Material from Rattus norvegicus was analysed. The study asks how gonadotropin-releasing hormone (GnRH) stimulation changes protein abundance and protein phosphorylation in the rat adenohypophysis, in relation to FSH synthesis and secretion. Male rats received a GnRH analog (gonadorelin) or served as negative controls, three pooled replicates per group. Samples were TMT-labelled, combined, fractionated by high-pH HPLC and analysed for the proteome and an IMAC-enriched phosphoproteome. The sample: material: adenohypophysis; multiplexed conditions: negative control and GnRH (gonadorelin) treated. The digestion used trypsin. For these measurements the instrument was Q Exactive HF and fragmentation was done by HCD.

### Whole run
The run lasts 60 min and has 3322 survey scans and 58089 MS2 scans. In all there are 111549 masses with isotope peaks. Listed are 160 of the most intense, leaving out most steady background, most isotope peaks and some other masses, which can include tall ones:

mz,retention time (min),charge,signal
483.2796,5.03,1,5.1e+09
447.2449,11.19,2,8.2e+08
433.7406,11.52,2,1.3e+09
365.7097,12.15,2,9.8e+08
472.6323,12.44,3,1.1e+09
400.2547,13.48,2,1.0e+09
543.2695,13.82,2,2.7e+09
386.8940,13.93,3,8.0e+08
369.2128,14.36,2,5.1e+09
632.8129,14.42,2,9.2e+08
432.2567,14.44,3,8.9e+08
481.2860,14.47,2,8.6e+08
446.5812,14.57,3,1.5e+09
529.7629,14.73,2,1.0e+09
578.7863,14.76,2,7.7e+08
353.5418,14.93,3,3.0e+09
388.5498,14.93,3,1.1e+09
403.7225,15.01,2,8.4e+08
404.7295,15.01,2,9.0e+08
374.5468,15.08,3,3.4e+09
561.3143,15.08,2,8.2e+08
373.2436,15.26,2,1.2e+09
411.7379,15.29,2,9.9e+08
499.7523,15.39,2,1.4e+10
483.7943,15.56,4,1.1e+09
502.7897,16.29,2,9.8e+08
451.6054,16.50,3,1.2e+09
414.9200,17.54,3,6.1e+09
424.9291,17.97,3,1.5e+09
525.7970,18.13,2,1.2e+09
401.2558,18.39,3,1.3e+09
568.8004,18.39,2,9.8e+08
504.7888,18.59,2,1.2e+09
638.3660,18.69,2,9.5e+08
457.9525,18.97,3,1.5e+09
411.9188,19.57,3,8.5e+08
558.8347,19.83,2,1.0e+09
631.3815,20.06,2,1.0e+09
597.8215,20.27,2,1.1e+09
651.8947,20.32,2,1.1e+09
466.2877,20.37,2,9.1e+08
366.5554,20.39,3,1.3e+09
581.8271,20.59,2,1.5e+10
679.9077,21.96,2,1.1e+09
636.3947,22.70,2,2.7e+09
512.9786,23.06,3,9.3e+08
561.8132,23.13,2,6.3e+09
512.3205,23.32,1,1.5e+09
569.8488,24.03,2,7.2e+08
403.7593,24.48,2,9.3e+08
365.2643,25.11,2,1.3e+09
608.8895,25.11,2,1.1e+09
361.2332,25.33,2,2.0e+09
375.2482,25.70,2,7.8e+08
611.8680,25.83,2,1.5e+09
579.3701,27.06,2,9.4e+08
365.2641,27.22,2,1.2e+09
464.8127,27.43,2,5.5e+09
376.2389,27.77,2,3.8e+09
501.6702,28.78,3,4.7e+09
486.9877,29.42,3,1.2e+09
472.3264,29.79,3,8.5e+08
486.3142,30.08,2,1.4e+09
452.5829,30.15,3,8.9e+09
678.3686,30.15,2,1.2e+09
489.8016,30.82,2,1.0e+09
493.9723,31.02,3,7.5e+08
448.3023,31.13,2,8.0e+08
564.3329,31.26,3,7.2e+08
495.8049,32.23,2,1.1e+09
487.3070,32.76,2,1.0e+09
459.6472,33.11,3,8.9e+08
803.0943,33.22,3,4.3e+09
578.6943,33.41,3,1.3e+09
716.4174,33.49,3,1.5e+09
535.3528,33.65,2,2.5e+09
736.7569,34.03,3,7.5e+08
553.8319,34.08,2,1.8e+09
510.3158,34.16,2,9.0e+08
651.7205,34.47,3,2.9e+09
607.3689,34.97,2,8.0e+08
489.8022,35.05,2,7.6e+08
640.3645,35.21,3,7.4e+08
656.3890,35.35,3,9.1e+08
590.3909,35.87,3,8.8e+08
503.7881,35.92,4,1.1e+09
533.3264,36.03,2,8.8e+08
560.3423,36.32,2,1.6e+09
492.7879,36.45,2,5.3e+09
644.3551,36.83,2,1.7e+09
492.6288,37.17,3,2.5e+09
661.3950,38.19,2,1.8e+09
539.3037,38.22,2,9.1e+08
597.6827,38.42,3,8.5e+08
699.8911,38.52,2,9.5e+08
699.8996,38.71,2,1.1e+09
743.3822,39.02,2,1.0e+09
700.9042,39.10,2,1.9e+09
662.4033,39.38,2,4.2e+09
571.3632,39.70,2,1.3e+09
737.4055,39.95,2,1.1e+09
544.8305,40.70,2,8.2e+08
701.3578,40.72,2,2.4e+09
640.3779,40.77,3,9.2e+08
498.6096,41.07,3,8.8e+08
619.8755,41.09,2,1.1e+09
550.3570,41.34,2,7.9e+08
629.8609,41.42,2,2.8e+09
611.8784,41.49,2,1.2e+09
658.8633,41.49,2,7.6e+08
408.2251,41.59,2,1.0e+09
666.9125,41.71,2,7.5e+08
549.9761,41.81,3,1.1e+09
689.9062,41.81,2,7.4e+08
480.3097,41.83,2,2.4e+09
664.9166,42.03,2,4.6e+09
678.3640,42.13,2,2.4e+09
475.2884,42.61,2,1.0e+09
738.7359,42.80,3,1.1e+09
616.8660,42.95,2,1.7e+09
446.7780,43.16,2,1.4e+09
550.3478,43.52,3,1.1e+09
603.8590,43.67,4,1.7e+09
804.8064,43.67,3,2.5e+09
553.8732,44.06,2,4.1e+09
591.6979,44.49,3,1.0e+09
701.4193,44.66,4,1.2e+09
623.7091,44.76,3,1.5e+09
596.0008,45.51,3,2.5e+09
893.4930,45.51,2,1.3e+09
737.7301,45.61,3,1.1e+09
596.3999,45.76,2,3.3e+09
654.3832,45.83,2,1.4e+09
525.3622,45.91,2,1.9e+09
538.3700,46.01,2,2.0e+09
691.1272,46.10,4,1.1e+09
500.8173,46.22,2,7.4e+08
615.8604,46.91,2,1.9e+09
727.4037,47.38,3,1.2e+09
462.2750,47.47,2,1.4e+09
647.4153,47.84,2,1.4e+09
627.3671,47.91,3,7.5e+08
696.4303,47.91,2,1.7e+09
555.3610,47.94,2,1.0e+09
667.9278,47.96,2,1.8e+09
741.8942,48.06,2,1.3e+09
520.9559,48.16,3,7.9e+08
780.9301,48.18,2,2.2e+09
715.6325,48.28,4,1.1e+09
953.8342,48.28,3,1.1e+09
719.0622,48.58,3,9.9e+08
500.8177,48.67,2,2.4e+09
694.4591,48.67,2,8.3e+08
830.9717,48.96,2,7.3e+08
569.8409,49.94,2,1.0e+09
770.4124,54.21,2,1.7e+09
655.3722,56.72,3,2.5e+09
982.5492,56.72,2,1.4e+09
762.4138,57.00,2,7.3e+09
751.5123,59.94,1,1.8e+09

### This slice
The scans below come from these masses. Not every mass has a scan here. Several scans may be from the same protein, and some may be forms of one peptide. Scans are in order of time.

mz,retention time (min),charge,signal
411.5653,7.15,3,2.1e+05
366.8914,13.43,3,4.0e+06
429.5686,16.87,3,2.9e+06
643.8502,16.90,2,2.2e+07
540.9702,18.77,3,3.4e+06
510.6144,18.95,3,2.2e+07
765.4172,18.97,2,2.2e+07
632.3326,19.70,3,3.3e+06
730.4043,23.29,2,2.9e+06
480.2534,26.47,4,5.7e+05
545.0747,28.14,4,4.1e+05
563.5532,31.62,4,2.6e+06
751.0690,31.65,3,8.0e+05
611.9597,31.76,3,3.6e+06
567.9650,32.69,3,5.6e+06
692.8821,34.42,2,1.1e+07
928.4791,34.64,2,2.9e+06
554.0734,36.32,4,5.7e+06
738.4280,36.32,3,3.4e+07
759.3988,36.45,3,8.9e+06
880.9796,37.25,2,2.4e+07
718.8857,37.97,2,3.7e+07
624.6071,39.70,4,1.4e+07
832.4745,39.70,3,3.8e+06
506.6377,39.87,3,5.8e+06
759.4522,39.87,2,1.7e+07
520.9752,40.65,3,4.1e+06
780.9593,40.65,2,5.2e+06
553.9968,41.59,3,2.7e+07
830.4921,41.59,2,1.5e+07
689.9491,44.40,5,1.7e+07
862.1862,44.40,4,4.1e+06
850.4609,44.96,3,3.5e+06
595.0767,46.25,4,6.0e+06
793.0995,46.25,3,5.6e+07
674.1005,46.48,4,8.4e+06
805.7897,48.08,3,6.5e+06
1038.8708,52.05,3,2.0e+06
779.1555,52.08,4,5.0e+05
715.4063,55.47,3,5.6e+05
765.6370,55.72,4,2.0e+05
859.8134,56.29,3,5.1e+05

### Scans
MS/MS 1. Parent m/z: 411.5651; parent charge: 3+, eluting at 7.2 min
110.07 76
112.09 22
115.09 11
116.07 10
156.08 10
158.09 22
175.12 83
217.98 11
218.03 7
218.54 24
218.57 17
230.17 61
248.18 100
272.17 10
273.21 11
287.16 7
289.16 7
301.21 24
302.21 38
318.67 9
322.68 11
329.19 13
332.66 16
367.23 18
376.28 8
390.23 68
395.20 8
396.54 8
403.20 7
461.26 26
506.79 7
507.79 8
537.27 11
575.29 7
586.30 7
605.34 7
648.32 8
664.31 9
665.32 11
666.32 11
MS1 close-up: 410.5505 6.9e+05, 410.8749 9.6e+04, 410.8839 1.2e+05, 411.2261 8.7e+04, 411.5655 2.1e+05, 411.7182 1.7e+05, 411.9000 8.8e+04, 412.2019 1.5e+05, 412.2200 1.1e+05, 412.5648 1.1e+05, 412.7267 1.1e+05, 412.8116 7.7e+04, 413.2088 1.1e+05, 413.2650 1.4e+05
Explained peaks: -
Hits: no reliable match

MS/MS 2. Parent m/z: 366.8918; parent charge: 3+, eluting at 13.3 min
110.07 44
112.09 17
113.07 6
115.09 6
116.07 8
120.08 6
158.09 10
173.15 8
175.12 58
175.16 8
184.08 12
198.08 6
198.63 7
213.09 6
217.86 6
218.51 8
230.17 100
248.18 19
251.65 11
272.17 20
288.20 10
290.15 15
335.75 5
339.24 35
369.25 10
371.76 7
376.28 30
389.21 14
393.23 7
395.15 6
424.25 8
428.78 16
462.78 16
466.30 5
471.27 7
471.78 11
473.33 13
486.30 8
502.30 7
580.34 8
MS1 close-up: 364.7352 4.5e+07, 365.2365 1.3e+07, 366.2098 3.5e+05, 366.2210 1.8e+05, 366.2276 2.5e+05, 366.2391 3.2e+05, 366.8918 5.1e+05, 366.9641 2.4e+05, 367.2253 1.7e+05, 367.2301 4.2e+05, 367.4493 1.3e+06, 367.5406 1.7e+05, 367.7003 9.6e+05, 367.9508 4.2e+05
Explained peaks: 175.12 = y1; 290.15 = y2; 389.21 = y3; 502.30 = y4; 251.65 = y4 2+; 462.78 = b6 2+; 158.09 = y1-NH3; 466.30 = b2-NH3; 580.34 = b3-NH3; 112.09 = imm(R-NH3); 230.17 = whole tag
Hits:
#1 [TMT6plex]-RPNLVDR (99%)
From: Nonsense-mediated mRNA decay factor SMG8 (Smg8, D3ZQ80)

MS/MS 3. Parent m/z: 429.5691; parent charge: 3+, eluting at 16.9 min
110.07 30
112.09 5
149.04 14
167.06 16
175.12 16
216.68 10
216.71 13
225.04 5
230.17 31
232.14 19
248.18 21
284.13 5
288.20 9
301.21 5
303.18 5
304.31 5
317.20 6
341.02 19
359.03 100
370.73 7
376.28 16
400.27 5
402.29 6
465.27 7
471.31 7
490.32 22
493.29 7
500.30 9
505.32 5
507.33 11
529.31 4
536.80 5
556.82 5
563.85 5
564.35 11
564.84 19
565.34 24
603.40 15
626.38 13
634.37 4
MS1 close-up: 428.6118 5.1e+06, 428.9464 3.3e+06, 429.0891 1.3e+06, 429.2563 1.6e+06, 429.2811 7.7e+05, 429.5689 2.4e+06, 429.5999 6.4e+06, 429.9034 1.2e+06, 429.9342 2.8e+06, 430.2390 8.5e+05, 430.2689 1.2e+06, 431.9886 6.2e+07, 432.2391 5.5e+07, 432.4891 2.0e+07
Explained peaks: 376.28 = y1; 490.32 = y2; 603.40 = y3; 370.73 = y4 2+; 493.29 = y7 2+; 536.80 = y8 2+; 284.13 = b3-H2O; 110.07 = imm(H); 230.17 = whole tag
Hits:
#1 [Acetyl]-ATSASSHLNK[TMT6plex] (99%)
From: Glutamine synthetase (Glul, P09606)

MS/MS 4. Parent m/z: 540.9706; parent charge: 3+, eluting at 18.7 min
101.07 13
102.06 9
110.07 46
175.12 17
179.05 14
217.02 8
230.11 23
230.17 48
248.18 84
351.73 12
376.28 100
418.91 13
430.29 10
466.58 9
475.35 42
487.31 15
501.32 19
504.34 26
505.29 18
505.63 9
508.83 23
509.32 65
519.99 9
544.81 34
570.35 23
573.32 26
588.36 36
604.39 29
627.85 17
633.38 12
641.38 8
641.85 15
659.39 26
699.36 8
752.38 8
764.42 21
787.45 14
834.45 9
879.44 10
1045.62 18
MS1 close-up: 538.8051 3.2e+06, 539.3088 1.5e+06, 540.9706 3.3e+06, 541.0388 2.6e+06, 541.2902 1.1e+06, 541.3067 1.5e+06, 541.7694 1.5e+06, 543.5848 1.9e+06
Explained peaks: 376.28 = y1; 504.34 = y2; 633.38 = y3; 834.45 = y5; 430.29 = b2; 501.32 = b3; 588.36 = b4; 659.39 = b5; 787.45 = b6; 487.31 = y2-NH3; 570.35 = b4-H2O; 641.38 = b5-H2O; 230.11 = int ASA; 101.07 = imm(Q); 102.06 = imm(E); 230.17 = whole tag
Hits:
#1 [TMT6plex]-SLASAQSNEQK[TMT6plex] (99%)
From: GPN-loop GTPase (Gpn1, A0A8I6ATM7)

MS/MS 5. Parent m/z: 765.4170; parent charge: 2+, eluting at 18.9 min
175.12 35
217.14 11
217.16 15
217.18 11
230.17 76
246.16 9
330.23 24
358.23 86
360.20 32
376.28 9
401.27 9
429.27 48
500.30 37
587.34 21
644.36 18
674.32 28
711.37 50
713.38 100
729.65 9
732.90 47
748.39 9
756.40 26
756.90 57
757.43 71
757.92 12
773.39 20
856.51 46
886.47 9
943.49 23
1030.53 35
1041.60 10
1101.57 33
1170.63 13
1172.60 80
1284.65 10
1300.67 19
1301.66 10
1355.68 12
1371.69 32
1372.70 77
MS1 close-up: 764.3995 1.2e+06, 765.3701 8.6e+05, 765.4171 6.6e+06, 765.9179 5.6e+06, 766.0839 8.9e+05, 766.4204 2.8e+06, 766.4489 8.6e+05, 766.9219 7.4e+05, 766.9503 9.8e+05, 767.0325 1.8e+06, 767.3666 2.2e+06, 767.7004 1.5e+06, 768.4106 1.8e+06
Explained peaks: 175.12 = y1; 246.16 = y2; 360.20 = y3; 674.32 = y6; 773.39 = y7; 886.47 = y8; 943.49 = y9; 1030.53 = y10; 1101.57 = y11; 1172.60 = y12; 358.23 = b1; 429.27 = b2; 500.30 = b3; 587.34 = b4; 644.36 = b5; 757.43 = b6; 856.51 = b7; 1041.60 = b9; 1170.63 = b10; 330.23 = a1; 401.27 = a2; 756.40 = p-H2O 2+; 756.90 = p-NH3 2+; 230.17 = whole tag
Hits:
#1 [TMT6plex]-QAASGLVGQENAR (99%)
From: RuvB-like 1 (Ruvbl1, P60123)

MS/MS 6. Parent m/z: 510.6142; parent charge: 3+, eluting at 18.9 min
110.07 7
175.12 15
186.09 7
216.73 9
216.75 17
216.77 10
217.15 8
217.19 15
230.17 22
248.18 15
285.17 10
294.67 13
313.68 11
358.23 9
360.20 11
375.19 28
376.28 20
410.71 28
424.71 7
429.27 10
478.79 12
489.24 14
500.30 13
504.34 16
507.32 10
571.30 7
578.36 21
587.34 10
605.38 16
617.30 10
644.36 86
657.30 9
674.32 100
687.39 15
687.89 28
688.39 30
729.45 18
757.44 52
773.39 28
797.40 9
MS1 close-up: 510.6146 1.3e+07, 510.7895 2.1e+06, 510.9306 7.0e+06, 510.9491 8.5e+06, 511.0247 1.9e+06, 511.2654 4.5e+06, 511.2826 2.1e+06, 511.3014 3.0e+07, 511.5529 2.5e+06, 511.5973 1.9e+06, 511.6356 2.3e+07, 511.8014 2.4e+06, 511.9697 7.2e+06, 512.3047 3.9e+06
Same neutral mass as scan 5, in a different charge state and at about the same time. Shared peaks include that scan's b3, b4, b5, b6, y1, y3, y6 and y7.
Explained peaks: 175.12 = y1; 360.20 = y3; 489.24 = y4; 617.30 = y5; 674.32 = y6; 773.39 = y7; 358.23 = b1; 429.27 = b2; 500.30 = b3; 587.34 = b4; 644.36 = b5; 757.44 = b6; 657.30 = y6-NH3; 729.45 = a6; 186.09 = int GQ; 230.17 = whole tag
Hits:
#1 [TMT6plex]-QAASGLVGQENAR (99%)
From: RuvB-like 1 (Ruvbl1, P60123)

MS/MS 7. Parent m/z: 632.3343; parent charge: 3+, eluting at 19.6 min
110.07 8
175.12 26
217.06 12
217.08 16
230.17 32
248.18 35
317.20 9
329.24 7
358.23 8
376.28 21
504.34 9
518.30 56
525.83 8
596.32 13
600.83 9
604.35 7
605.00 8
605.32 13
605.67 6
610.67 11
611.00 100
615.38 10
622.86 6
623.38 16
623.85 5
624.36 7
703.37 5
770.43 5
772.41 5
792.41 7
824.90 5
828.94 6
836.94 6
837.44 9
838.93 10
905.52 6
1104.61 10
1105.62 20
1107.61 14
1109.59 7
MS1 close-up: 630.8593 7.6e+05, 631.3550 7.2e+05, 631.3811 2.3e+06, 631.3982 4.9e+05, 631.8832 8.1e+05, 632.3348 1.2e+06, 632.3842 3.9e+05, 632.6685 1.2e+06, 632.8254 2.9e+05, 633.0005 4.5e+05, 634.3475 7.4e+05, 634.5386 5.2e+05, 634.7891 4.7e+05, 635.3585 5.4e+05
Explained peaks: 376.28 = y1; 504.34 = y2; 329.24 = b1; 770.43 = b5; 611.00 = p-CH4SO 3+; 230.17 = whole tag
Hits:
#1 [TMT6plex]-VPENTM[Oxidation]QAM[Oxidation]QQK[TMT6plex] (90%)
From: Alpha-actinin-1 (Actn1, Q9Z1P2)

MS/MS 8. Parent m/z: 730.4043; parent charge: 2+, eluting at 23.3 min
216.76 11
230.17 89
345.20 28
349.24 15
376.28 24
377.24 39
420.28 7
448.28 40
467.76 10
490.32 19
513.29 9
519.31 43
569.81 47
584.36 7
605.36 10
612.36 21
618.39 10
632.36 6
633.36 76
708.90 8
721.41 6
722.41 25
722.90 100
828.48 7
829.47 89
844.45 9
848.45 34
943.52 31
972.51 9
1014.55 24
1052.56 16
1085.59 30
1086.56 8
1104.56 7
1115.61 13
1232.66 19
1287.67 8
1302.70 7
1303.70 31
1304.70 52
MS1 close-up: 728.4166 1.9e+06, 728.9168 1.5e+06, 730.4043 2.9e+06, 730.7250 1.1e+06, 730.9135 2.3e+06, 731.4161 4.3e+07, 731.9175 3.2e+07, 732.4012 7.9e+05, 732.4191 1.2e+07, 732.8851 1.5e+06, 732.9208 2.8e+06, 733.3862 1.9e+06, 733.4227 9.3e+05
Explained peaks: 376.28 = y1; 848.45 = y6; 1115.61 = y9; 345.20 = b1; 513.29 = b3; 612.36 = b4; 584.36 = a4; 230.17 = whole tag
Hits:
#1 [TMT6plex]-DPAVPTGGC[Carbamidomethyl]K[TMT6plex] (90%)
From: Aldehyde dehydrogenase family 16 member A1 (Aldh16a1, Q3T1L0)

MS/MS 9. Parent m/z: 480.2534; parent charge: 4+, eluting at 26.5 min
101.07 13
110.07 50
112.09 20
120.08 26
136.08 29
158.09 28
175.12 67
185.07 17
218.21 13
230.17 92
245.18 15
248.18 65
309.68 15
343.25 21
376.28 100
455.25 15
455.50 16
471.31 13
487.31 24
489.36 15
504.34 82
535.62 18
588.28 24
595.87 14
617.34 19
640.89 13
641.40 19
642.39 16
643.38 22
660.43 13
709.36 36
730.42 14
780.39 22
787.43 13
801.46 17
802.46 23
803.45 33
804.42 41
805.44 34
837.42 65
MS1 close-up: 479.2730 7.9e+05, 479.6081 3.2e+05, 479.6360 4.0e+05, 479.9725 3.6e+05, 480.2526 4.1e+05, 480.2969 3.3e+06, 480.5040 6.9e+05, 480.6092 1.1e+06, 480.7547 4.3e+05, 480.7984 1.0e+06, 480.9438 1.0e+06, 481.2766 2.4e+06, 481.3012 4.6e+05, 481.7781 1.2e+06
Explained peaks: -
Hits: none found

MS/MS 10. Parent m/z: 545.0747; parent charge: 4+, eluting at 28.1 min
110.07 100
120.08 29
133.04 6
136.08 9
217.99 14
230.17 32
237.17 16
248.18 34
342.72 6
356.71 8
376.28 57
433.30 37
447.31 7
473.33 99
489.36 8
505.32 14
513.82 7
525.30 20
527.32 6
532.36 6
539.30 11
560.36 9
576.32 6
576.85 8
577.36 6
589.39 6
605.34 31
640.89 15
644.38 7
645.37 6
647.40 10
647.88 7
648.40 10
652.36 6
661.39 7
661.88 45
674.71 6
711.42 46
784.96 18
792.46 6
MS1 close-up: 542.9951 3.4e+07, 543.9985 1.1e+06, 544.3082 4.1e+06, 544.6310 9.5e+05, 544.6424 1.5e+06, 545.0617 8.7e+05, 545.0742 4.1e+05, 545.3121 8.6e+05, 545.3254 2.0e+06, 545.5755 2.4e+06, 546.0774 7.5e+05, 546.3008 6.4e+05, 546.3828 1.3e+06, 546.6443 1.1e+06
Explained peaks: -
Hits: unknown

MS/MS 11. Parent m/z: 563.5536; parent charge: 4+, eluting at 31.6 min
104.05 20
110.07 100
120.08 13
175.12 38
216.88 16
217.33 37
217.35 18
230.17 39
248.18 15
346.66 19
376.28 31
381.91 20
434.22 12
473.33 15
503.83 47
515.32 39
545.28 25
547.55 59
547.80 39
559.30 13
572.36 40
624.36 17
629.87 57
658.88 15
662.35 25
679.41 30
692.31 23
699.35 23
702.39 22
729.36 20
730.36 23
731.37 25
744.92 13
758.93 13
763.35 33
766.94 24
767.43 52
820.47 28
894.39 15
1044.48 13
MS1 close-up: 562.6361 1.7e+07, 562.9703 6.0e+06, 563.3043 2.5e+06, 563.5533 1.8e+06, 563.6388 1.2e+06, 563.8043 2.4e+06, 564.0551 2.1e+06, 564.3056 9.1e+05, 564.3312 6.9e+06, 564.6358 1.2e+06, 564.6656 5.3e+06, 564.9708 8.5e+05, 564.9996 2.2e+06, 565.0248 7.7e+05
Explained peaks: 376.28 = y1; 503.83 = y4 2+; 572.36 = y5 2+; 381.91 = y5 3+; 629.87 = y6 2+; 679.41 = y7 2+; 744.92 = y8 2+; 545.28 = b3; 692.31 = b4; 763.35 = b5; 894.39 = b6; 699.35 = b5-CH4SO; 547.55 = p-CH4SO 4+; 559.30 = p-NH3 4+; 104.05 = imm(M); 110.07 = imm(H); 230.17 = whole tag; 547.80 = p-CH4SO 4+ M+1
Hits:
#1 [TMT6plex]-EDAM[Oxidation]AMVDHC[Carbamidomethyl]LK[TMT6plex]K[TMT6plex] (99%)
From: Matrin-3 (Matr3, P43244)

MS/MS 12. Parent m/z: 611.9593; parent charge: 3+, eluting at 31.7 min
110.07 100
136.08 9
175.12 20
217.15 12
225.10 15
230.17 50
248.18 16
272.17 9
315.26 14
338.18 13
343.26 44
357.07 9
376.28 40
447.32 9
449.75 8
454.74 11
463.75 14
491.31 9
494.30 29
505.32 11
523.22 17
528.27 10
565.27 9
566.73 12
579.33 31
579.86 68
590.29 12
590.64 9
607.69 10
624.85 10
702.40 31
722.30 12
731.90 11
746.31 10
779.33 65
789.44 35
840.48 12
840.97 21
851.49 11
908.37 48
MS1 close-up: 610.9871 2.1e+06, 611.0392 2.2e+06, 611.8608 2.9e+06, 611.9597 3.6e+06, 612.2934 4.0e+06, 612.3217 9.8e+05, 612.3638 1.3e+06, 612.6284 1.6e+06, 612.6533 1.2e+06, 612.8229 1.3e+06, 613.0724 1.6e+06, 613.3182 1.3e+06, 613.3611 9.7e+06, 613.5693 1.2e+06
Explained peaks: 175.12 = y1; 722.30 = y7; 779.33 = y8; 908.37 = y9; 523.22 = y10 2+; 566.73 = y11 2+; 746.31 = y14 2+; 343.26 = b1; 702.40 = b4; 789.44 = b5; 463.75 = b6 2+; 528.27 = b7 2+; 454.74 = b6-H2O 2+; 315.26 = a1; 225.10 = int SH; 110.07 = imm(H); 230.17 = whole tag
Hits:
#1 [TMT6plex]-IPFN[Deamidated]SHEGGC[Carbamidomethyl]GAAMR (98%)
From: ADP-ribosylhydrolase ARH1 (Adprh, Q02589)

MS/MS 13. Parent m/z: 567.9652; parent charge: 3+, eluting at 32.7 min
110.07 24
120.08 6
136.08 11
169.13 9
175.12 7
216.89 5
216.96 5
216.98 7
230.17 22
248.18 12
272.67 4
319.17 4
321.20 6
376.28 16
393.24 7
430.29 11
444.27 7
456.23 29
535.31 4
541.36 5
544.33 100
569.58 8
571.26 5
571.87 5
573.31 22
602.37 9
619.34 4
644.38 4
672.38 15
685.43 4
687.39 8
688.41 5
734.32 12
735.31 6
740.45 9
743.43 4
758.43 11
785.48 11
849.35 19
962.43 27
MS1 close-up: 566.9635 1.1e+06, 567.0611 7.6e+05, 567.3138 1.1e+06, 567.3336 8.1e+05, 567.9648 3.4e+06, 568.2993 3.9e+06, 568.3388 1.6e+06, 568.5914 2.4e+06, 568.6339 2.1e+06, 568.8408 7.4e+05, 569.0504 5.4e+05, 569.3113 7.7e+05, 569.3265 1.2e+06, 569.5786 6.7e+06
Explained peaks: 175.12 = y1; 319.17 = y3; 456.23 = y4; 571.26 = y5; 734.32 = y6; 849.35 = y7; 962.43 = y8; 430.29 = b2; 544.33 = b3; 740.45 = b5; 110.07 = imm(H); 136.08 = imm(Y); 230.17 = whole tag
Hits:
#1 [TMT6plex]-SLNPVLDYDHGSR (99%)
From: Matrin-3 (Matr3, P43244)

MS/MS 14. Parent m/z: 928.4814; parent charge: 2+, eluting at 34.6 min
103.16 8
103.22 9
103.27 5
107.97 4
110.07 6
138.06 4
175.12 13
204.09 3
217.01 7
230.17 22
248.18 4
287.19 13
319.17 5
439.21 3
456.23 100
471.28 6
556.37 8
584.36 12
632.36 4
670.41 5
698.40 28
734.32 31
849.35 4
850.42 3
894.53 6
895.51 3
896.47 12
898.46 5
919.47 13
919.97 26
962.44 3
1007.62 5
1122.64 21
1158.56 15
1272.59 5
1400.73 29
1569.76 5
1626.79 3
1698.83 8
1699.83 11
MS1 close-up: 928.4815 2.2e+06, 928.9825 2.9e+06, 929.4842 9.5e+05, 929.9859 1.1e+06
Compared with scan 13, the neutral mass is about 154.07 Da heavier. Recurring here: that scan's y1, y3, y4, y6, y7 and y8. Shifted by that mass: that scan's b2 to 584.36 (b4 here), b3 to 698.40 (b5 here), b5 to 894.53 (b7 here).
Explained peaks: 175.12 = y1; 319.17 = y3; 456.23 = y4; 734.32 = y6; 849.35 = y7; 962.44 = y8; 1158.56 = y10; 1569.76 = y14; 287.19 = b1; 471.28 = b3; 584.36 = b4; 698.40 = b5; 894.53 = b7; 1007.62 = b8; 1122.64 = b9; 1400.73 = b11; 439.21 = y4-NH3; 556.37 = a4; 670.41 = a5; 919.47 = p-H2O 2+; 919.97 = p-NH3 2+; 110.07 = imm(H); 230.17 = whole tag
Hits:
#1 [TMT6plex]-GPSLNPVLDYDHGSR (99%)
From: Matrin-3 (Matr3, P43244)

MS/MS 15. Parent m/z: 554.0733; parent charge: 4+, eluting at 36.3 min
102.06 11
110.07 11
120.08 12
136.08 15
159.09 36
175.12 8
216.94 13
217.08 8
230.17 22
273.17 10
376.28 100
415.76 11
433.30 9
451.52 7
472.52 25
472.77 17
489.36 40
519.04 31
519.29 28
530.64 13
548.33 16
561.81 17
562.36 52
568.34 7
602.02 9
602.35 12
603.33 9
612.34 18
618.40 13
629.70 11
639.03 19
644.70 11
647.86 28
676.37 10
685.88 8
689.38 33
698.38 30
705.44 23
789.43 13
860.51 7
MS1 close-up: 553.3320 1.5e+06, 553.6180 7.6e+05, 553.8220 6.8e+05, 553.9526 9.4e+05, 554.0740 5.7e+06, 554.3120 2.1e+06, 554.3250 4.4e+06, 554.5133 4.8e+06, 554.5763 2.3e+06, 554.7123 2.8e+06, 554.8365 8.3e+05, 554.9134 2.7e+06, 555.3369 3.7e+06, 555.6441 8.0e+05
Explained peaks: 376.28 = y1; 489.36 = y2; 618.40 = y3; 705.44 = y4; 415.76 = b3 2+; 561.81 = b5 2+; 612.34 = b6 2+; 647.86 = b7 2+; 698.38 = b8 2+; 603.33 = b6-H2O 2+; 689.38 = b8-H2O 2+; 789.43 = b10-H2O 2+; 217.08 = int SE; 102.06 = imm(E); 136.08 = imm(Y); 230.17 = whole tag
Hits:
#1 [TMT6plex]-QK[TMT6plex]DYETATLSEIK[TMT6plex] (99%)
From: Alpha-actinin-1 (Actn1, Q9Z1P2)

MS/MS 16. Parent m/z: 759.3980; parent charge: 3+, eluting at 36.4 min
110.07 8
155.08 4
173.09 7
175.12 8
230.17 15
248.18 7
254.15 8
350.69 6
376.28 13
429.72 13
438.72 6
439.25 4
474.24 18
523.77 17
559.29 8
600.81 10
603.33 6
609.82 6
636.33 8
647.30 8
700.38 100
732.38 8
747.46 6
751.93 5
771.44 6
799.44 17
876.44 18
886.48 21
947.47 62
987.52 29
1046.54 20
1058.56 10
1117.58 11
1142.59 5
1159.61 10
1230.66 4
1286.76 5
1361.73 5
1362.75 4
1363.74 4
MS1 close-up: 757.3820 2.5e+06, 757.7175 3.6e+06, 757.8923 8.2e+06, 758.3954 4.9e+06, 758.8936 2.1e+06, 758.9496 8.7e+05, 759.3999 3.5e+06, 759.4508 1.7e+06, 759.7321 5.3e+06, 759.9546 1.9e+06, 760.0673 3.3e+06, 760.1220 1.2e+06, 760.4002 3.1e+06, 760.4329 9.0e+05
Explained peaks: 175.12 = y1; 700.38 = y7; 350.69 = y7 2+; 799.44 = y8; 886.48 = y9; 987.52 = y10; 1058.56 = y11; 1159.61 = y12; 1230.66 = y13; 732.38 = b4; 876.44 = b6; 947.47 = b7; 1046.54 = b8; 1117.58 = b9; 155.08 = int AT-H2O; 173.09 = int AT; 230.17 = whole tag
Hits:
#1 [TMT6plex]-IMEESGAVATATSVPAQGTAR (99%)
From: Apoptosis-associated speck-like protein containing a CARD (Pycard, Q8CHK8)

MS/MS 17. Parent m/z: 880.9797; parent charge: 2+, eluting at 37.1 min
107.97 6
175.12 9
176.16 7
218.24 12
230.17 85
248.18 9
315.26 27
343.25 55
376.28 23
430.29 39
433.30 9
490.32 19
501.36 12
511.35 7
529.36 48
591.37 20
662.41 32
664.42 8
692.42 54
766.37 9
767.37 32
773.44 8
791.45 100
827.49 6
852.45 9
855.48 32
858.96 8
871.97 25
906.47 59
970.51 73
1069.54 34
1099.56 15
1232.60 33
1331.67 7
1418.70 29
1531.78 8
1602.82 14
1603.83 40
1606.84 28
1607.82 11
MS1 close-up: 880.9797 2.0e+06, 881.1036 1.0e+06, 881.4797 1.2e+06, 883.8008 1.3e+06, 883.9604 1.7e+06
Explained peaks: 376.28 = y1; 871.97 = p-H2O 2+; 230.17 = whole tag
Hits:
#1 [TMT6plex]-YAVTDDYQLSK[TMT6plex] (60%)
From: MAP kinase-activated protein kinase 3 (Mapkapk3, Q66H84), if the peptide is right

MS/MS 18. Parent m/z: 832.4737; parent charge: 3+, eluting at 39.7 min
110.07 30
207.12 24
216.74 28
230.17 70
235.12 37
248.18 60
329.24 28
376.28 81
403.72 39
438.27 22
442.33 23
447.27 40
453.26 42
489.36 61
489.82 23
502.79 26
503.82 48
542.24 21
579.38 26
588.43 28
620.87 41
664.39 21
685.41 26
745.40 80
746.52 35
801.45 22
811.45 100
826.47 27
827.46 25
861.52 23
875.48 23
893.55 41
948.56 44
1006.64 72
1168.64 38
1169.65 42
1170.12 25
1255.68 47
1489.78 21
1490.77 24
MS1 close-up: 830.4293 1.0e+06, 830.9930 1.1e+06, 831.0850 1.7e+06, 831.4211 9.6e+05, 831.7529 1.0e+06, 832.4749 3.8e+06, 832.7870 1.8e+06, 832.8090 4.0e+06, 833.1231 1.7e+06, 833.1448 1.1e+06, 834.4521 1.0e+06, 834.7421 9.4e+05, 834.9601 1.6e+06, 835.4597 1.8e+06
Explained peaks: 376.28 = y1; 489.36 = y2; 588.43 = y3; 861.52 = y6; 948.56 = y7; 1168.64 = y9; 1255.68 = y10; 1489.78 = y12; 745.40 = y12 2+; 329.24 = b1; 442.33 = b2; 579.38 = b3; 893.55 = b6; 447.27 = b6 2+; 1006.64 = b7; 503.82 = b7 2+; 620.87 = b9 2+; 664.39 = b10 2+; 438.27 = b6-H2O 2+; 826.47 = p-H2O 3+; 207.12 = int PH-CO; 235.12 = int PH; 110.07 = imm(H); 230.17 = whole tag; 1169.65 = y9 M+1
Hits:
#1 [TMT6plex]-VIHLSNLPHSGYSDSAVLK[TMT6plex] (99%)
From: Matrin-3 (Matr3, P43244)

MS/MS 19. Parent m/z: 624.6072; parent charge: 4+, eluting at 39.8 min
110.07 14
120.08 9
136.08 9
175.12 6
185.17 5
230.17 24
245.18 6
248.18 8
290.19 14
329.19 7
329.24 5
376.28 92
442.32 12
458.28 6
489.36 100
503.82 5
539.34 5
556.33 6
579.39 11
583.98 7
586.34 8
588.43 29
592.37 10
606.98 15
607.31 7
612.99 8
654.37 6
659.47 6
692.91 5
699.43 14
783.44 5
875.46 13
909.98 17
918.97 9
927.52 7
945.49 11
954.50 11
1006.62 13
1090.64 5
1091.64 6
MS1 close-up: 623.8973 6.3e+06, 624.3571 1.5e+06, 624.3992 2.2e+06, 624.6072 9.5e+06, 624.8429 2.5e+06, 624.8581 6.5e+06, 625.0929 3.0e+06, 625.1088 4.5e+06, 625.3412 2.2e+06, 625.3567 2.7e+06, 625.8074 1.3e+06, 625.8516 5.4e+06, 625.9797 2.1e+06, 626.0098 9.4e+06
Same neutral mass as scan 18, in a different charge state and at about the same time. Shared peaks include scan 18's b1, b2, b3, b7, b7 2+, y1, y2 and y3.
Explained peaks: 376.28 = y1; 489.36 = y2; 245.18 = y2 2+; 588.43 = y3; 659.47 = y4; 329.24 = b1; 442.32 = b2; 579.39 = b3; 290.19 = b3 2+; 1006.62 = b7; 503.82 = b7 2+; 692.91 = b11 2+; 875.46 = b14 2+; 583.98 = b14 3+; 612.99 = b15 3+; 954.50 = b16 2+; 909.98 = b15-H2O 2+; 945.49 = b16-H2O 2+; 110.07 = imm(H); 136.08 = imm(Y); 230.17 = whole tag
Hits:
#1 [TMT6plex]-VIHLSNLPHSGYSDSAVLK[TMT6plex] (99%)
From: Matrin-3 (Matr3, P43244)

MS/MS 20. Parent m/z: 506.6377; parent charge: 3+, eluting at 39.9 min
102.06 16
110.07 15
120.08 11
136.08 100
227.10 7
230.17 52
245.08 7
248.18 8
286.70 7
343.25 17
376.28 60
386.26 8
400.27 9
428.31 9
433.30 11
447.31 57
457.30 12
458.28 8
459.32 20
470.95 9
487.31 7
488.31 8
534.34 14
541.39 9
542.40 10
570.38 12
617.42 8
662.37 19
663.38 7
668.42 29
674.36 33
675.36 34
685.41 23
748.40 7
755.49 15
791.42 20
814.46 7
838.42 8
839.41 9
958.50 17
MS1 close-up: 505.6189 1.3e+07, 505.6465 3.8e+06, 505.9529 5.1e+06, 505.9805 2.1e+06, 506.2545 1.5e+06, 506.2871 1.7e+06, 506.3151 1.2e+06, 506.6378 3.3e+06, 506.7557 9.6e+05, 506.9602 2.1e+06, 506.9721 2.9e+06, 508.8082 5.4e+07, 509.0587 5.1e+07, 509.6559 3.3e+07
Explained peaks: 376.28 = y1; 447.31 = y2; 617.42 = y4; 400.27 = b2; 457.30 = b3; 570.38 = b4; 685.41 = b5; 814.46 = b6; 958.50 = b8; 102.06 = imm(E); 230.17 = whole tag
Hits:
#1 [TMT6plex]-GLGLDESGLAK[TMT6plex] (98%)
From: RuvB-like 1 (Ruvbl1, P60123)
Looks chimeric with: [TMT6plex]-VVIVDPETGK[TMT6plex], charge 3, m/z 505.65; its peaks: 428.31 = b2; 433.30 = y2; 534.34 = y3; 541.39 = b3; 663.38 = y4; 755.49 = b5

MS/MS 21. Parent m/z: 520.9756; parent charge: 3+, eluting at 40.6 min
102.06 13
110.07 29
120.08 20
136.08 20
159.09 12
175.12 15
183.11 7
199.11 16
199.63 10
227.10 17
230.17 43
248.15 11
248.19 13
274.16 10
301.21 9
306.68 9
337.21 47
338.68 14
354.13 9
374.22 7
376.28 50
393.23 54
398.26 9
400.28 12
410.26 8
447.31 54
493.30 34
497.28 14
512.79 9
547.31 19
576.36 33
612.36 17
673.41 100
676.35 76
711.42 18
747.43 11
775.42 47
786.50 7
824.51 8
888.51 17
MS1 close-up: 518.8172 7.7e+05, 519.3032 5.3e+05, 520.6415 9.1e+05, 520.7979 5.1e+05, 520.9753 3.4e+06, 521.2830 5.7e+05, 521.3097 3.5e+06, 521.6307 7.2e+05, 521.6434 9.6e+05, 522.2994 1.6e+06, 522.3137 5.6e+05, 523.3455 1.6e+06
Explained peaks: 376.28 = y1; 447.31 = y2; 576.36 = y3; 673.41 = y4; 337.21 = y4 2+; 400.28 = b2; 547.31 = b3; 676.35 = b4; 775.42 = b5; 888.51 = b6; 612.36 = b4-CH4SO; 711.42 = b5-CH4SO; 824.51 = b6-CH4SO; 747.43 = a5; 199.11 = int PE-CO; 227.10 = int PE; 102.06 = imm(E); 230.17 = whole tag
Hits:
#1 [TMT6plex]-GLM[Oxidation]EVLPEAK[TMT6plex] (99%)
From: ADP-ribosylhydrolase ARH1 (Adprh, Q02589)

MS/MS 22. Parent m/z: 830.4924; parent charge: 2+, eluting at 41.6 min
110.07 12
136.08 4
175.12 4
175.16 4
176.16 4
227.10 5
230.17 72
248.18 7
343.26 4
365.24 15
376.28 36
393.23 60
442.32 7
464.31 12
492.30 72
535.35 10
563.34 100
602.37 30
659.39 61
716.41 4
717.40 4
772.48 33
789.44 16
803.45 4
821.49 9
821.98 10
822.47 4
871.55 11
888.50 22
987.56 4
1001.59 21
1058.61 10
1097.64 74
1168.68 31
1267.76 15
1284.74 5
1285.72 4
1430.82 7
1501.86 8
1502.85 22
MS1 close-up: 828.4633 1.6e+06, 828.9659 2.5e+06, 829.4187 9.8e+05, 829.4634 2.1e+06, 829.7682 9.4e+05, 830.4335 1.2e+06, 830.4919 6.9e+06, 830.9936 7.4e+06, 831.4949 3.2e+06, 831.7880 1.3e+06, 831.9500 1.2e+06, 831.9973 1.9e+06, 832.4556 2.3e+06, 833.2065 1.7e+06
Explained peaks: 376.28 = y1; 602.37 = y3; 659.39 = y4; 772.48 = y5; 871.55 = y6; 1097.64 = y8; 1168.68 = y9; 1267.76 = y10; 393.23 = b1; 492.30 = b2; 563.34 = b3; 789.44 = b5; 888.50 = b6; 1001.59 = b7; 1058.61 = b8; 365.24 = a1; 464.31 = a2; 535.35 = a3; 821.49 = p-H2O 2+; 821.98 = p-NH3 2+; 227.10 = int PE; 136.08 = imm(Y); 230.17 = whole tag
Hits:
#1 [TMT6plex]-YVAPEVLGPEK[TMT6plex] (99%)
From: MAP kinase-activated protein kinase 3 (Mapkapk3, Q66H84)

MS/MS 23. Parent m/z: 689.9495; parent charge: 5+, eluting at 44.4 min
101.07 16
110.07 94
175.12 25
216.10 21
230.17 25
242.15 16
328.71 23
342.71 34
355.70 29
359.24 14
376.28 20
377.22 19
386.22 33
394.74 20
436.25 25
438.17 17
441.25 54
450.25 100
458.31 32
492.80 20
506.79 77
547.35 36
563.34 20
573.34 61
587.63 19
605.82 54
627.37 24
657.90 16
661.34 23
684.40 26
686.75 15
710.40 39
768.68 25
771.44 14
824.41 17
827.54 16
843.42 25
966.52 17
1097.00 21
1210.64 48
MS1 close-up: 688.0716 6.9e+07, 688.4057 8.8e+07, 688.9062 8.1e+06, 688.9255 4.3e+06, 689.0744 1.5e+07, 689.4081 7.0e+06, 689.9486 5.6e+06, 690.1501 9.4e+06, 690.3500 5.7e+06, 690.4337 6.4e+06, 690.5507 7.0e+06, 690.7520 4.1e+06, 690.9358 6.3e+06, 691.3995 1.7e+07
Explained peaks: 175.12 = y1; 359.24 = y3; 458.31 = y4; 573.34 = y5; 710.40 = y6; 355.70 = y6 2+; 966.52 = y9; 1210.64 = y11; 605.82 = y11 2+; 824.41 = y15 2+; 587.63 = y16 3+; 1097.00 = y20 2+; 547.35 = b3; 684.40 = b4; 342.71 = b4 2+; 771.44 = b5; 386.22 = b5 2+; 450.25 = b6 2+; 506.79 = b7 2+; 563.34 = b8 2+; 627.37 = b9 2+; 843.42 = b13 2+; 661.34 = y12-NH3 2+; 377.22 = b5-H2O 2+; 441.25 = b6-H2O 2+; 216.10 = int SQ; 242.15 = int QL; 438.17 = int GDHQ; 101.07 = imm(Q); 110.07 = imm(H); 230.17 = whole tag
Hits:
#1 [TMT6plex]-LFGHSQLLQSDDDIGDHQPFANAHDVLAR (99%)
From: TMEM9 domain family, member B (Tmem9b, D3ZW49)

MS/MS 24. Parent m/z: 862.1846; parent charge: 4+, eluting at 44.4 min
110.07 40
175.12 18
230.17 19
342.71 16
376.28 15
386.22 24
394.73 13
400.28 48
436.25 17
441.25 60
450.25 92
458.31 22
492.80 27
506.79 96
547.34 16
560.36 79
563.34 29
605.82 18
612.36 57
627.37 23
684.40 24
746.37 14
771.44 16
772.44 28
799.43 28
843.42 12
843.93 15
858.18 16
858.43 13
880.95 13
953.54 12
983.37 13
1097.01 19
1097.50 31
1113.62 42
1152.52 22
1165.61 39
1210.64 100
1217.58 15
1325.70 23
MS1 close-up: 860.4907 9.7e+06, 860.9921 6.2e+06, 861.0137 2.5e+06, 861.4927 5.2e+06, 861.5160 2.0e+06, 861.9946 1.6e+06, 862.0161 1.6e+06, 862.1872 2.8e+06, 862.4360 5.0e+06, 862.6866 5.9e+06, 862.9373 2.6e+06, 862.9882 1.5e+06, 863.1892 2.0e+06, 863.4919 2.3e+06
Same neutral mass as scan 23, in a different charge state and at about the same time. Recurring here: that scan's b8 2+, b9 2+, b13 2+, y1, y4, y11, y11 2+ and y20 2+.
Explained peaks: 175.12 = y1; 458.31 = y4; 1210.64 = y11; 605.82 = y11 2+; 880.95 = y16 2+; 1097.01 = y20 2+; 1217.58 = y22 2+; 547.34 = b3; 684.40 = b4; 342.71 = b4 2+; 771.44 = b5; 386.22 = b5 2+; 450.25 = b6 2+; 506.79 = b7 2+; 563.34 = b8 2+; 627.37 = b9 2+; 843.42 = b13 2+; 1152.52 = y21-NH3 2+; 441.25 = b6-H2O 2+; 110.07 = imm(H); 230.17 = whole tag; 843.93 = b13 2+ M+1; 1097.50 = y20 2+ M+1
Hits:
#1 [TMT6plex]-LFGHSQLLQSDDDIGDHQPFANAHDVLAR (90%)
From: TMEM9 domain family, member B (Tmem9b, D3ZW49)

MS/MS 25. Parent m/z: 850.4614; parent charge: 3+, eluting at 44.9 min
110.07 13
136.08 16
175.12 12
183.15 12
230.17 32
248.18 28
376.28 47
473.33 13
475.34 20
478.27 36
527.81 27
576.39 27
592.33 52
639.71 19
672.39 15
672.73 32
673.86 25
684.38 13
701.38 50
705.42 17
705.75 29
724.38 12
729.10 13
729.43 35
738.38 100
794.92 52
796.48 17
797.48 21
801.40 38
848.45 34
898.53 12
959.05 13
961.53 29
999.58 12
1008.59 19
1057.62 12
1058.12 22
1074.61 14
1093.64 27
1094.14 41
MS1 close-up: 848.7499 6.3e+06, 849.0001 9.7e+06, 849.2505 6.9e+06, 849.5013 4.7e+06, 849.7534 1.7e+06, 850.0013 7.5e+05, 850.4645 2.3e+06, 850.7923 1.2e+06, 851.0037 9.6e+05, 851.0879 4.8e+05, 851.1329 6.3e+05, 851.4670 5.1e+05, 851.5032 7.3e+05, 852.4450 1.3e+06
Explained peaks: 376.28 = y1; 684.38 = b7 2+; 136.08 = imm(Y); 230.17 = whole tag
Hits:
#1 [TMT6plex]-C[Carbamidomethyl]K[TMT6plex]LC[Carbamidomethyl]SLFYTNEEVAK[TMT6plex] (50%)
From: Matrin-3 (Matr3, P43244), if the peptide is right

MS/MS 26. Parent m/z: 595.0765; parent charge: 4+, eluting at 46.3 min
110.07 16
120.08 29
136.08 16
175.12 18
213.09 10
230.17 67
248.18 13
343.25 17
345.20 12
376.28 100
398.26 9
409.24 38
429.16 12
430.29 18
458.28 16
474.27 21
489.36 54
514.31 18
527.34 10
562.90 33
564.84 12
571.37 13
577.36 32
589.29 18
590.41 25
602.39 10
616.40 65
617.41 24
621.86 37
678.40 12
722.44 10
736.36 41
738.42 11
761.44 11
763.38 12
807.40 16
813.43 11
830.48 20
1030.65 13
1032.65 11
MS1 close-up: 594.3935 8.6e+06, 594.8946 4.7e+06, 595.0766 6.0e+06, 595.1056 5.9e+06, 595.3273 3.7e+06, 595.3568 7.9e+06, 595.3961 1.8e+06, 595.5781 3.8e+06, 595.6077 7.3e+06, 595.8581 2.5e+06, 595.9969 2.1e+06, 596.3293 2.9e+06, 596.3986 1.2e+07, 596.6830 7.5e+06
Explained peaks: 175.12 = y1; 474.27 = y4; 589.29 = y5; 736.36 = y6; 807.40 = y7; 409.24 = b3 2+; 514.31 = b5 2+; 564.84 = b6 2+; 621.86 = b7 2+; 678.40 = b8 2+; 120.08 = imm(F); 230.17 = whole tag
Hits:
#1 [TMT6plex]-K[TMT6plex]DDPLTNLNTAFDVAER (99%)
From: Alpha-actinin-1 (Actn1, Q9Z1P2)

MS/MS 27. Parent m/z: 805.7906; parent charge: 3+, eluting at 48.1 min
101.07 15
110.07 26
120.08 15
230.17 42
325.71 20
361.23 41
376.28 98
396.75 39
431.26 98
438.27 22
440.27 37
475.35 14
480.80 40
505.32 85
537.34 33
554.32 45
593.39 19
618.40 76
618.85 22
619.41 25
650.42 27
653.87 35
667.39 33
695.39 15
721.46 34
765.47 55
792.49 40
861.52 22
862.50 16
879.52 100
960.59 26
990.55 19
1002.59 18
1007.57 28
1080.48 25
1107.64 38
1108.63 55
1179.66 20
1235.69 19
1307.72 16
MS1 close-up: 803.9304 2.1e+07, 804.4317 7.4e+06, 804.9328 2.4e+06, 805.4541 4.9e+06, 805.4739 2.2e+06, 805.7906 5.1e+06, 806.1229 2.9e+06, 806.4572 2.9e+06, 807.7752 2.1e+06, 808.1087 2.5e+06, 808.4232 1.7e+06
Explained peaks: -
Hits: unidentified

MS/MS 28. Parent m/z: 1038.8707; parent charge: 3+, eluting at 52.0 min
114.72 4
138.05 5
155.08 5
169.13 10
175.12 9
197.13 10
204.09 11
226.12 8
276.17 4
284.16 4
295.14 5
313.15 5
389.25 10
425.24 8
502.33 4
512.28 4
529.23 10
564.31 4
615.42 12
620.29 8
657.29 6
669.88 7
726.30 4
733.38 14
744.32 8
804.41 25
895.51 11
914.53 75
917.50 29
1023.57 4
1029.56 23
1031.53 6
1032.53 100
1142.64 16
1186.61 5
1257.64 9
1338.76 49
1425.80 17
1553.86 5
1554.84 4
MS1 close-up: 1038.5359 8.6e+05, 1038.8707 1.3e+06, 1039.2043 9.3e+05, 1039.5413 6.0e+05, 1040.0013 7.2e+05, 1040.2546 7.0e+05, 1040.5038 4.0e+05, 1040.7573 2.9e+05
Explained peaks: 175.12 = y1; 276.17 = y2; 389.25 = y3; 502.33 = y4; 615.42 = y5; 914.53 = y8; 1029.56 = y9; 1142.64 = y10; 1338.76 = y12; 669.88 = y12 2+; 1425.80 = y13; 1553.86 = y15; 620.29 = b4; 733.38 = b5; 804.41 = b6; 917.50 = b7; 1032.53 = b8; 1186.61 = b10; 1257.64 = b11; 155.08 = int PG; 169.13 = int PV-CO; 197.13 = int PV; 226.12 = int PGA; 284.16 = int SPV; 313.15 = int PGAS; 425.24 = int PVLD; 529.23 = int PGASTD
Hits:
#1 [TMT6plex]-DMGSIALDPGASTDGASPVLDPSDLILTR isolated at M+1 (99%)
From: GPN-loop GTPase (Gpn1, A0A8I6ATM7)

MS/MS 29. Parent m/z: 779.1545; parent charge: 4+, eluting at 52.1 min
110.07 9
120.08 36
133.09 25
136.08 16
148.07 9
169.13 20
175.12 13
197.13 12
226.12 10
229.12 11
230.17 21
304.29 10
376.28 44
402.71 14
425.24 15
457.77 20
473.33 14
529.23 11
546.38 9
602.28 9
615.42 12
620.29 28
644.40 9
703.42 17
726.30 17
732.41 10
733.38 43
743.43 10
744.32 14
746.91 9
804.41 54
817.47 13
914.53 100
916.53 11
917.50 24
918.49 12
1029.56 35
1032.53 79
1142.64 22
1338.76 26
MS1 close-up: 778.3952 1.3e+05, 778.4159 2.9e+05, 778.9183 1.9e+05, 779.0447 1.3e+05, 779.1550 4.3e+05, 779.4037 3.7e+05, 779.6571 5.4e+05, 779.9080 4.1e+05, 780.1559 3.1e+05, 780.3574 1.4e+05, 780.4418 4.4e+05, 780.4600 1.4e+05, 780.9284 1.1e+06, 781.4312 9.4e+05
Explained peaks: 175.12 = y1; 615.42 = y5; 817.47 = y7; 914.53 = y8; 457.77 = y8 2+; 1029.56 = y9; 1142.64 = y10; 1338.76 = y12; 620.29 = b4; 733.38 = b5; 804.41 = b6; 917.50 = b7; 1032.53 = b8; 602.28 = b4-H2O; 169.13 = int PV-CO; 197.13 = int PV; 226.12 = int PGA; 229.12 = int LD; 425.24 = int PVLD; 529.23 = int PGASTD; 230.17 = whole tag
Hits:
#1 [TMT6plex]-DMGSIALDPGASTDGASPVLDPSDLILTR (90%)
From: GPN-loop GTPase (Gpn1, A0A8I6ATM7)

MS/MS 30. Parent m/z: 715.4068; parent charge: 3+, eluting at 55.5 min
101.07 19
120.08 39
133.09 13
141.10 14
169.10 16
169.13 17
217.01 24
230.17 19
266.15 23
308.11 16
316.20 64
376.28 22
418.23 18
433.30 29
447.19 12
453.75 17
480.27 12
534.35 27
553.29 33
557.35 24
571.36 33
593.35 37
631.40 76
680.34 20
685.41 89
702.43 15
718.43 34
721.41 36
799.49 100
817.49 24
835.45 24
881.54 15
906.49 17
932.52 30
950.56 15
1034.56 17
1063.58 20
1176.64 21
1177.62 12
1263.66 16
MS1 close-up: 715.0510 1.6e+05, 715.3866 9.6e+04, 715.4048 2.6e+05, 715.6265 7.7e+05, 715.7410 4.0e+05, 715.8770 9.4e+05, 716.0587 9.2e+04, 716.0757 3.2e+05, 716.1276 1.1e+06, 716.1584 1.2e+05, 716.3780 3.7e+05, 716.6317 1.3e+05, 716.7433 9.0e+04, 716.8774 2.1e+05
Explained peaks: 571.36 = y5; 718.43 = y6; 817.49 = y7; 932.52 = y8; 1063.58 = y9; 1176.64 = y10; 1263.66 = y11; 557.35 = b3; 685.41 = b4; 881.54 = b6; 799.49 = y7-H2O; 950.56 = b7-H2O; 447.19 = int SLMD; 101.07 = imm(Q); 120.08 = imm(F); 230.17 = whole tag
Hits:
#1 [TMT6plex]-VLDQPVSLMDVFPTVVR (99%)
From: Steryl-sulfatase (Arsl, Q32KK0)
Looks chimeric with: [TMT6plex]-YSIQNAQAAFC[Carbamidomethyl]FSETIPAPTGK[TMT6plex], charge 4, m/z 715.63; its peaks: 376.28 = y1; 433.30 = y2; 480.27 = b2; 534.35 = y3; 593.35 = b3; 631.40 = y4; 702.43 = y5; 721.41 = b4; 835.45 = b5; 906.49 = b6; 1034.56 = b7

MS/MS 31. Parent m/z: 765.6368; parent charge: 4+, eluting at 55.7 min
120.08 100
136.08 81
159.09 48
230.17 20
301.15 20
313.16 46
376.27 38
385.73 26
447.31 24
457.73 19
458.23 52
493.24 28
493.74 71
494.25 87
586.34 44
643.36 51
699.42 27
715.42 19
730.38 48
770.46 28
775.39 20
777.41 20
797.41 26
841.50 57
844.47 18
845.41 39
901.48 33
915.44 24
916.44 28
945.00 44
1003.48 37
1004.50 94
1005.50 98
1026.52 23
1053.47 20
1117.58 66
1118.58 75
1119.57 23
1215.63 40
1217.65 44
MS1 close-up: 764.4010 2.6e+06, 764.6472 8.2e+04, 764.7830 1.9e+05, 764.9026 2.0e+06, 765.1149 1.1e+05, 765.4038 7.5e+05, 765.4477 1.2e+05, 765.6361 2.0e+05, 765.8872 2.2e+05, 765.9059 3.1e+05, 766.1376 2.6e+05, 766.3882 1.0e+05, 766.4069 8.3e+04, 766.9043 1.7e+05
Explained peaks: 643.36 = y6; 730.38 = y7; 845.41 = y8; 1053.47 = y18 2+; 586.34 = b3; 699.42 = b4; 770.46 = b5; 841.50 = b6; 136.08 = imm(Y); 230.17 = whole tag
Hits:
#1 [TMT6plex]-VEQIAAIAQELNELDYYDSPSVNAR + a sodium ion in place of a proton (+21.982 Da) (site open) (40%)
From: Alpha-actinin-1 (Actn1, Q9Z1P2), if the peptide is right

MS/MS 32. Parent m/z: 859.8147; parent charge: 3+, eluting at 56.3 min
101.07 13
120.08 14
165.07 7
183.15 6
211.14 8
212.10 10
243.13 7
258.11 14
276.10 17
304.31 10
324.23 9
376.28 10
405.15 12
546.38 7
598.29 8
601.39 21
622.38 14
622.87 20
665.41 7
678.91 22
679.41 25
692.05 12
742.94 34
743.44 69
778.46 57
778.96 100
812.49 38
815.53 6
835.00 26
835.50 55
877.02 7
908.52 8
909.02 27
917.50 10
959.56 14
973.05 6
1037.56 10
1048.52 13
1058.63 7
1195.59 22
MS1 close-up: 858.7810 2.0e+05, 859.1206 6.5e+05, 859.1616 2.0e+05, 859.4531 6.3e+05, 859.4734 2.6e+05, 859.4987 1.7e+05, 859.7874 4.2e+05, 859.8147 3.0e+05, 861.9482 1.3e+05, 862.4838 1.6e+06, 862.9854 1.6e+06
Explained peaks: 376.28 = y1; 601.39 = y3; 812.49 = y5; 959.56 = y6; 1058.63 = y7; 1048.52 = b8; 1195.59 = b9; 101.07 = imm(Q); 120.08 = imm(F)
Hits:
#1 [TMT6plex]-DLATEGTMFPLLVFPNPQK[TMT6plex] isolated at M+1 (90%)
From: Vacuolar protein sorting 13 homolog D (Vps13d, A0A8I6GHP9)

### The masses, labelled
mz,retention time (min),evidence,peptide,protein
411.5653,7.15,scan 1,unassigned,-
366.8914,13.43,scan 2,[TMT6plex]-RPNLVDR,Smg8
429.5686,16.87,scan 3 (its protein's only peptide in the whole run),[Acetyl]-ATSASSHLNK[TMT6plex],Glul (rests on one peptide)
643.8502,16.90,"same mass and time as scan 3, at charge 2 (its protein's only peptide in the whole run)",[Acetyl]-ATSASSHLNK[TMT6plex],Glul (rests on one peptide)
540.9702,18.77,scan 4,[TMT6plex]-SLASAQSNEQK[TMT6plex],Gpn1
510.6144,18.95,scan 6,[TMT6plex]-QAASGLVGQENAR,Ruvbl1
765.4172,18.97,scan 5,[TMT6plex]-QAASGLVGQENAR,Ruvbl1
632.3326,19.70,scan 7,[TMT6plex]-VPENTM[Oxidation]QAM[Oxidation]QQK[TMT6plex],Actn1
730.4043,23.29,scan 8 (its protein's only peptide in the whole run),[TMT6plex]-DPAVPTGGC[Carbamidomethyl]K[TMT6plex],Aldh16a1 (rests on one peptide)
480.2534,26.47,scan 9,unassigned,-
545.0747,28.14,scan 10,unassigned,-
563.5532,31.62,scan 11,[TMT6plex]-EDAM[Oxidation]AMVDHC[Carbamidomethyl]LK[TMT6plex]K[TMT6plex],Matr3
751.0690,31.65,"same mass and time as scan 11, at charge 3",[TMT6plex]-EDAM[Oxidation]AMVDHC[Carbamidomethyl]LK[TMT6plex]K[TMT6plex],Matr3
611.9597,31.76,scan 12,[TMT6plex]-IPFN[Deamidated]SHEGGC[Carbamidomethyl]GAAMR,Adprh
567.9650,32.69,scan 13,[TMT6plex]-SLNPVLDYDHGSR,Matr3
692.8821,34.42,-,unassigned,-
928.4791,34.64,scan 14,[TMT6plex]-GPSLNPVLDYDHGSR,Matr3
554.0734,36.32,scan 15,[TMT6plex]-QK[TMT6plex]DYETATLSEIK[TMT6plex],Actn1
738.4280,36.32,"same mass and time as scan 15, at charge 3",[TMT6plex]-QK[TMT6plex]DYETATLSEIK[TMT6plex],Actn1
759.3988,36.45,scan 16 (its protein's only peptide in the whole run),[TMT6plex]-IMEESGAVATATSVPAQGTAR,Pycard (rests on one peptide)
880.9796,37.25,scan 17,[TMT6plex]-YAVTDDYQLSK[TMT6plex] (uncertain),"Mapkapk3, if the peptide is right"
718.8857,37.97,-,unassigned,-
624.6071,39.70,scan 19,[TMT6plex]-VIHLSNLPHSGYSDSAVLK[TMT6plex],Matr3
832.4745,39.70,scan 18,[TMT6plex]-VIHLSNLPHSGYSDSAVLK[TMT6plex],Matr3
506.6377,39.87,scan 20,[TMT6plex]-GLGLDESGLAK[TMT6plex],Ruvbl1
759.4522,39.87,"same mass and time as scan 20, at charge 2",[TMT6plex]-GLGLDESGLAK[TMT6plex],Ruvbl1
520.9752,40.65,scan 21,[TMT6plex]-GLM[Oxidation]EVLPEAK[TMT6plex],Adprh
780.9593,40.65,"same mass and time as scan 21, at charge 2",[TMT6plex]-GLM[Oxidation]EVLPEAK[TMT6plex],Adprh
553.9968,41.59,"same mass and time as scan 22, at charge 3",[TMT6plex]-YVAPEVLGPEK[TMT6plex],Mapkapk3
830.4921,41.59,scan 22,[TMT6plex]-YVAPEVLGPEK[TMT6plex],Mapkapk3
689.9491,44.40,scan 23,[TMT6plex]-LFGHSQLLQSDDDIGDHQPFANAHDVLAR,Tmem9b
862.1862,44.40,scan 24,[TMT6plex]-LFGHSQLLQSDDDIGDHQPFANAHDVLAR,Tmem9b
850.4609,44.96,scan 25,[TMT6plex]-C[Carbamidomethyl]K[TMT6plex]LC[Carbamidomethyl]SLFYTNEEVAK[TMT6plex] (uncertain),"Matr3, if the peptide is right"
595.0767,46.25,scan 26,[TMT6plex]-K[TMT6plex]DDPLTNLNTAFDVAER,Actn1
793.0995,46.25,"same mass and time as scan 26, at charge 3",[TMT6plex]-K[TMT6plex]DDPLTNLNTAFDVAER,Actn1
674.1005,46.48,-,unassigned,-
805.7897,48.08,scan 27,unassigned,-
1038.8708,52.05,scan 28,[TMT6plex]-DMGSIALDPGASTDGASPVLDPSDLILTR isolated at M+1,Gpn1
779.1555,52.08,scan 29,[TMT6plex]-DMGSIALDPGASTDGASPVLDPSDLILTR,Gpn1
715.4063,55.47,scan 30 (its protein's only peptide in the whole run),[TMT6plex]-VLDQPVSLMDVFPTVVR,Arsl (rests on one peptide)
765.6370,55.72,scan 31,"[TMT6plex]-VEQIAAIAQELNELDYYDSPSVNAR and a sodium ion in place of a proton (+21.982 Da), position not fixed by the fragments (only a guess)","Actn1, if the peptide is right"
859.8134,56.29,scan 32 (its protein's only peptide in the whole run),[TMT6plex]-DLATEGTMFPLLVFPNPQK[TMT6plex] isolated at M+1,Vps13d (rests on one peptide)

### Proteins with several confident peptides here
- Scans 4, 28 and 29: 2 peptides of GPN-loop GTPase (Gpn1, A0A8I6ATM7). These scans cover residues 280-290 and 299-327 of its 374 residues.
- Scans 5, 6 and 20: 2 peptides of RuvB-like 1 (Ruvbl1, P60123). These scans cover residues 23-46 of its 456 residues.
- Scans 7, 15 and 26: 3 peptides of Alpha-actinin-1 (Actn1, Q9Z1P2). These scans cover residues 198-214, 301-312 and 419-431 of its 892 residues. Scan 31 may belong here too.
- Scans 11, 13, 14, 18 and 19: 4 peptides of Matrin-3 (Matr3, P43244). These scans cover residues 193-207, 497-515 and 543-555 of its 845 residues. Scan 25 may belong here too.
- Scans 12 and 21: 2 peptides of ADP-ribosylhydrolase ARH1 (Adprh, Q02589). These scans cover residues 125-139 and 199-208 of its 362 residues.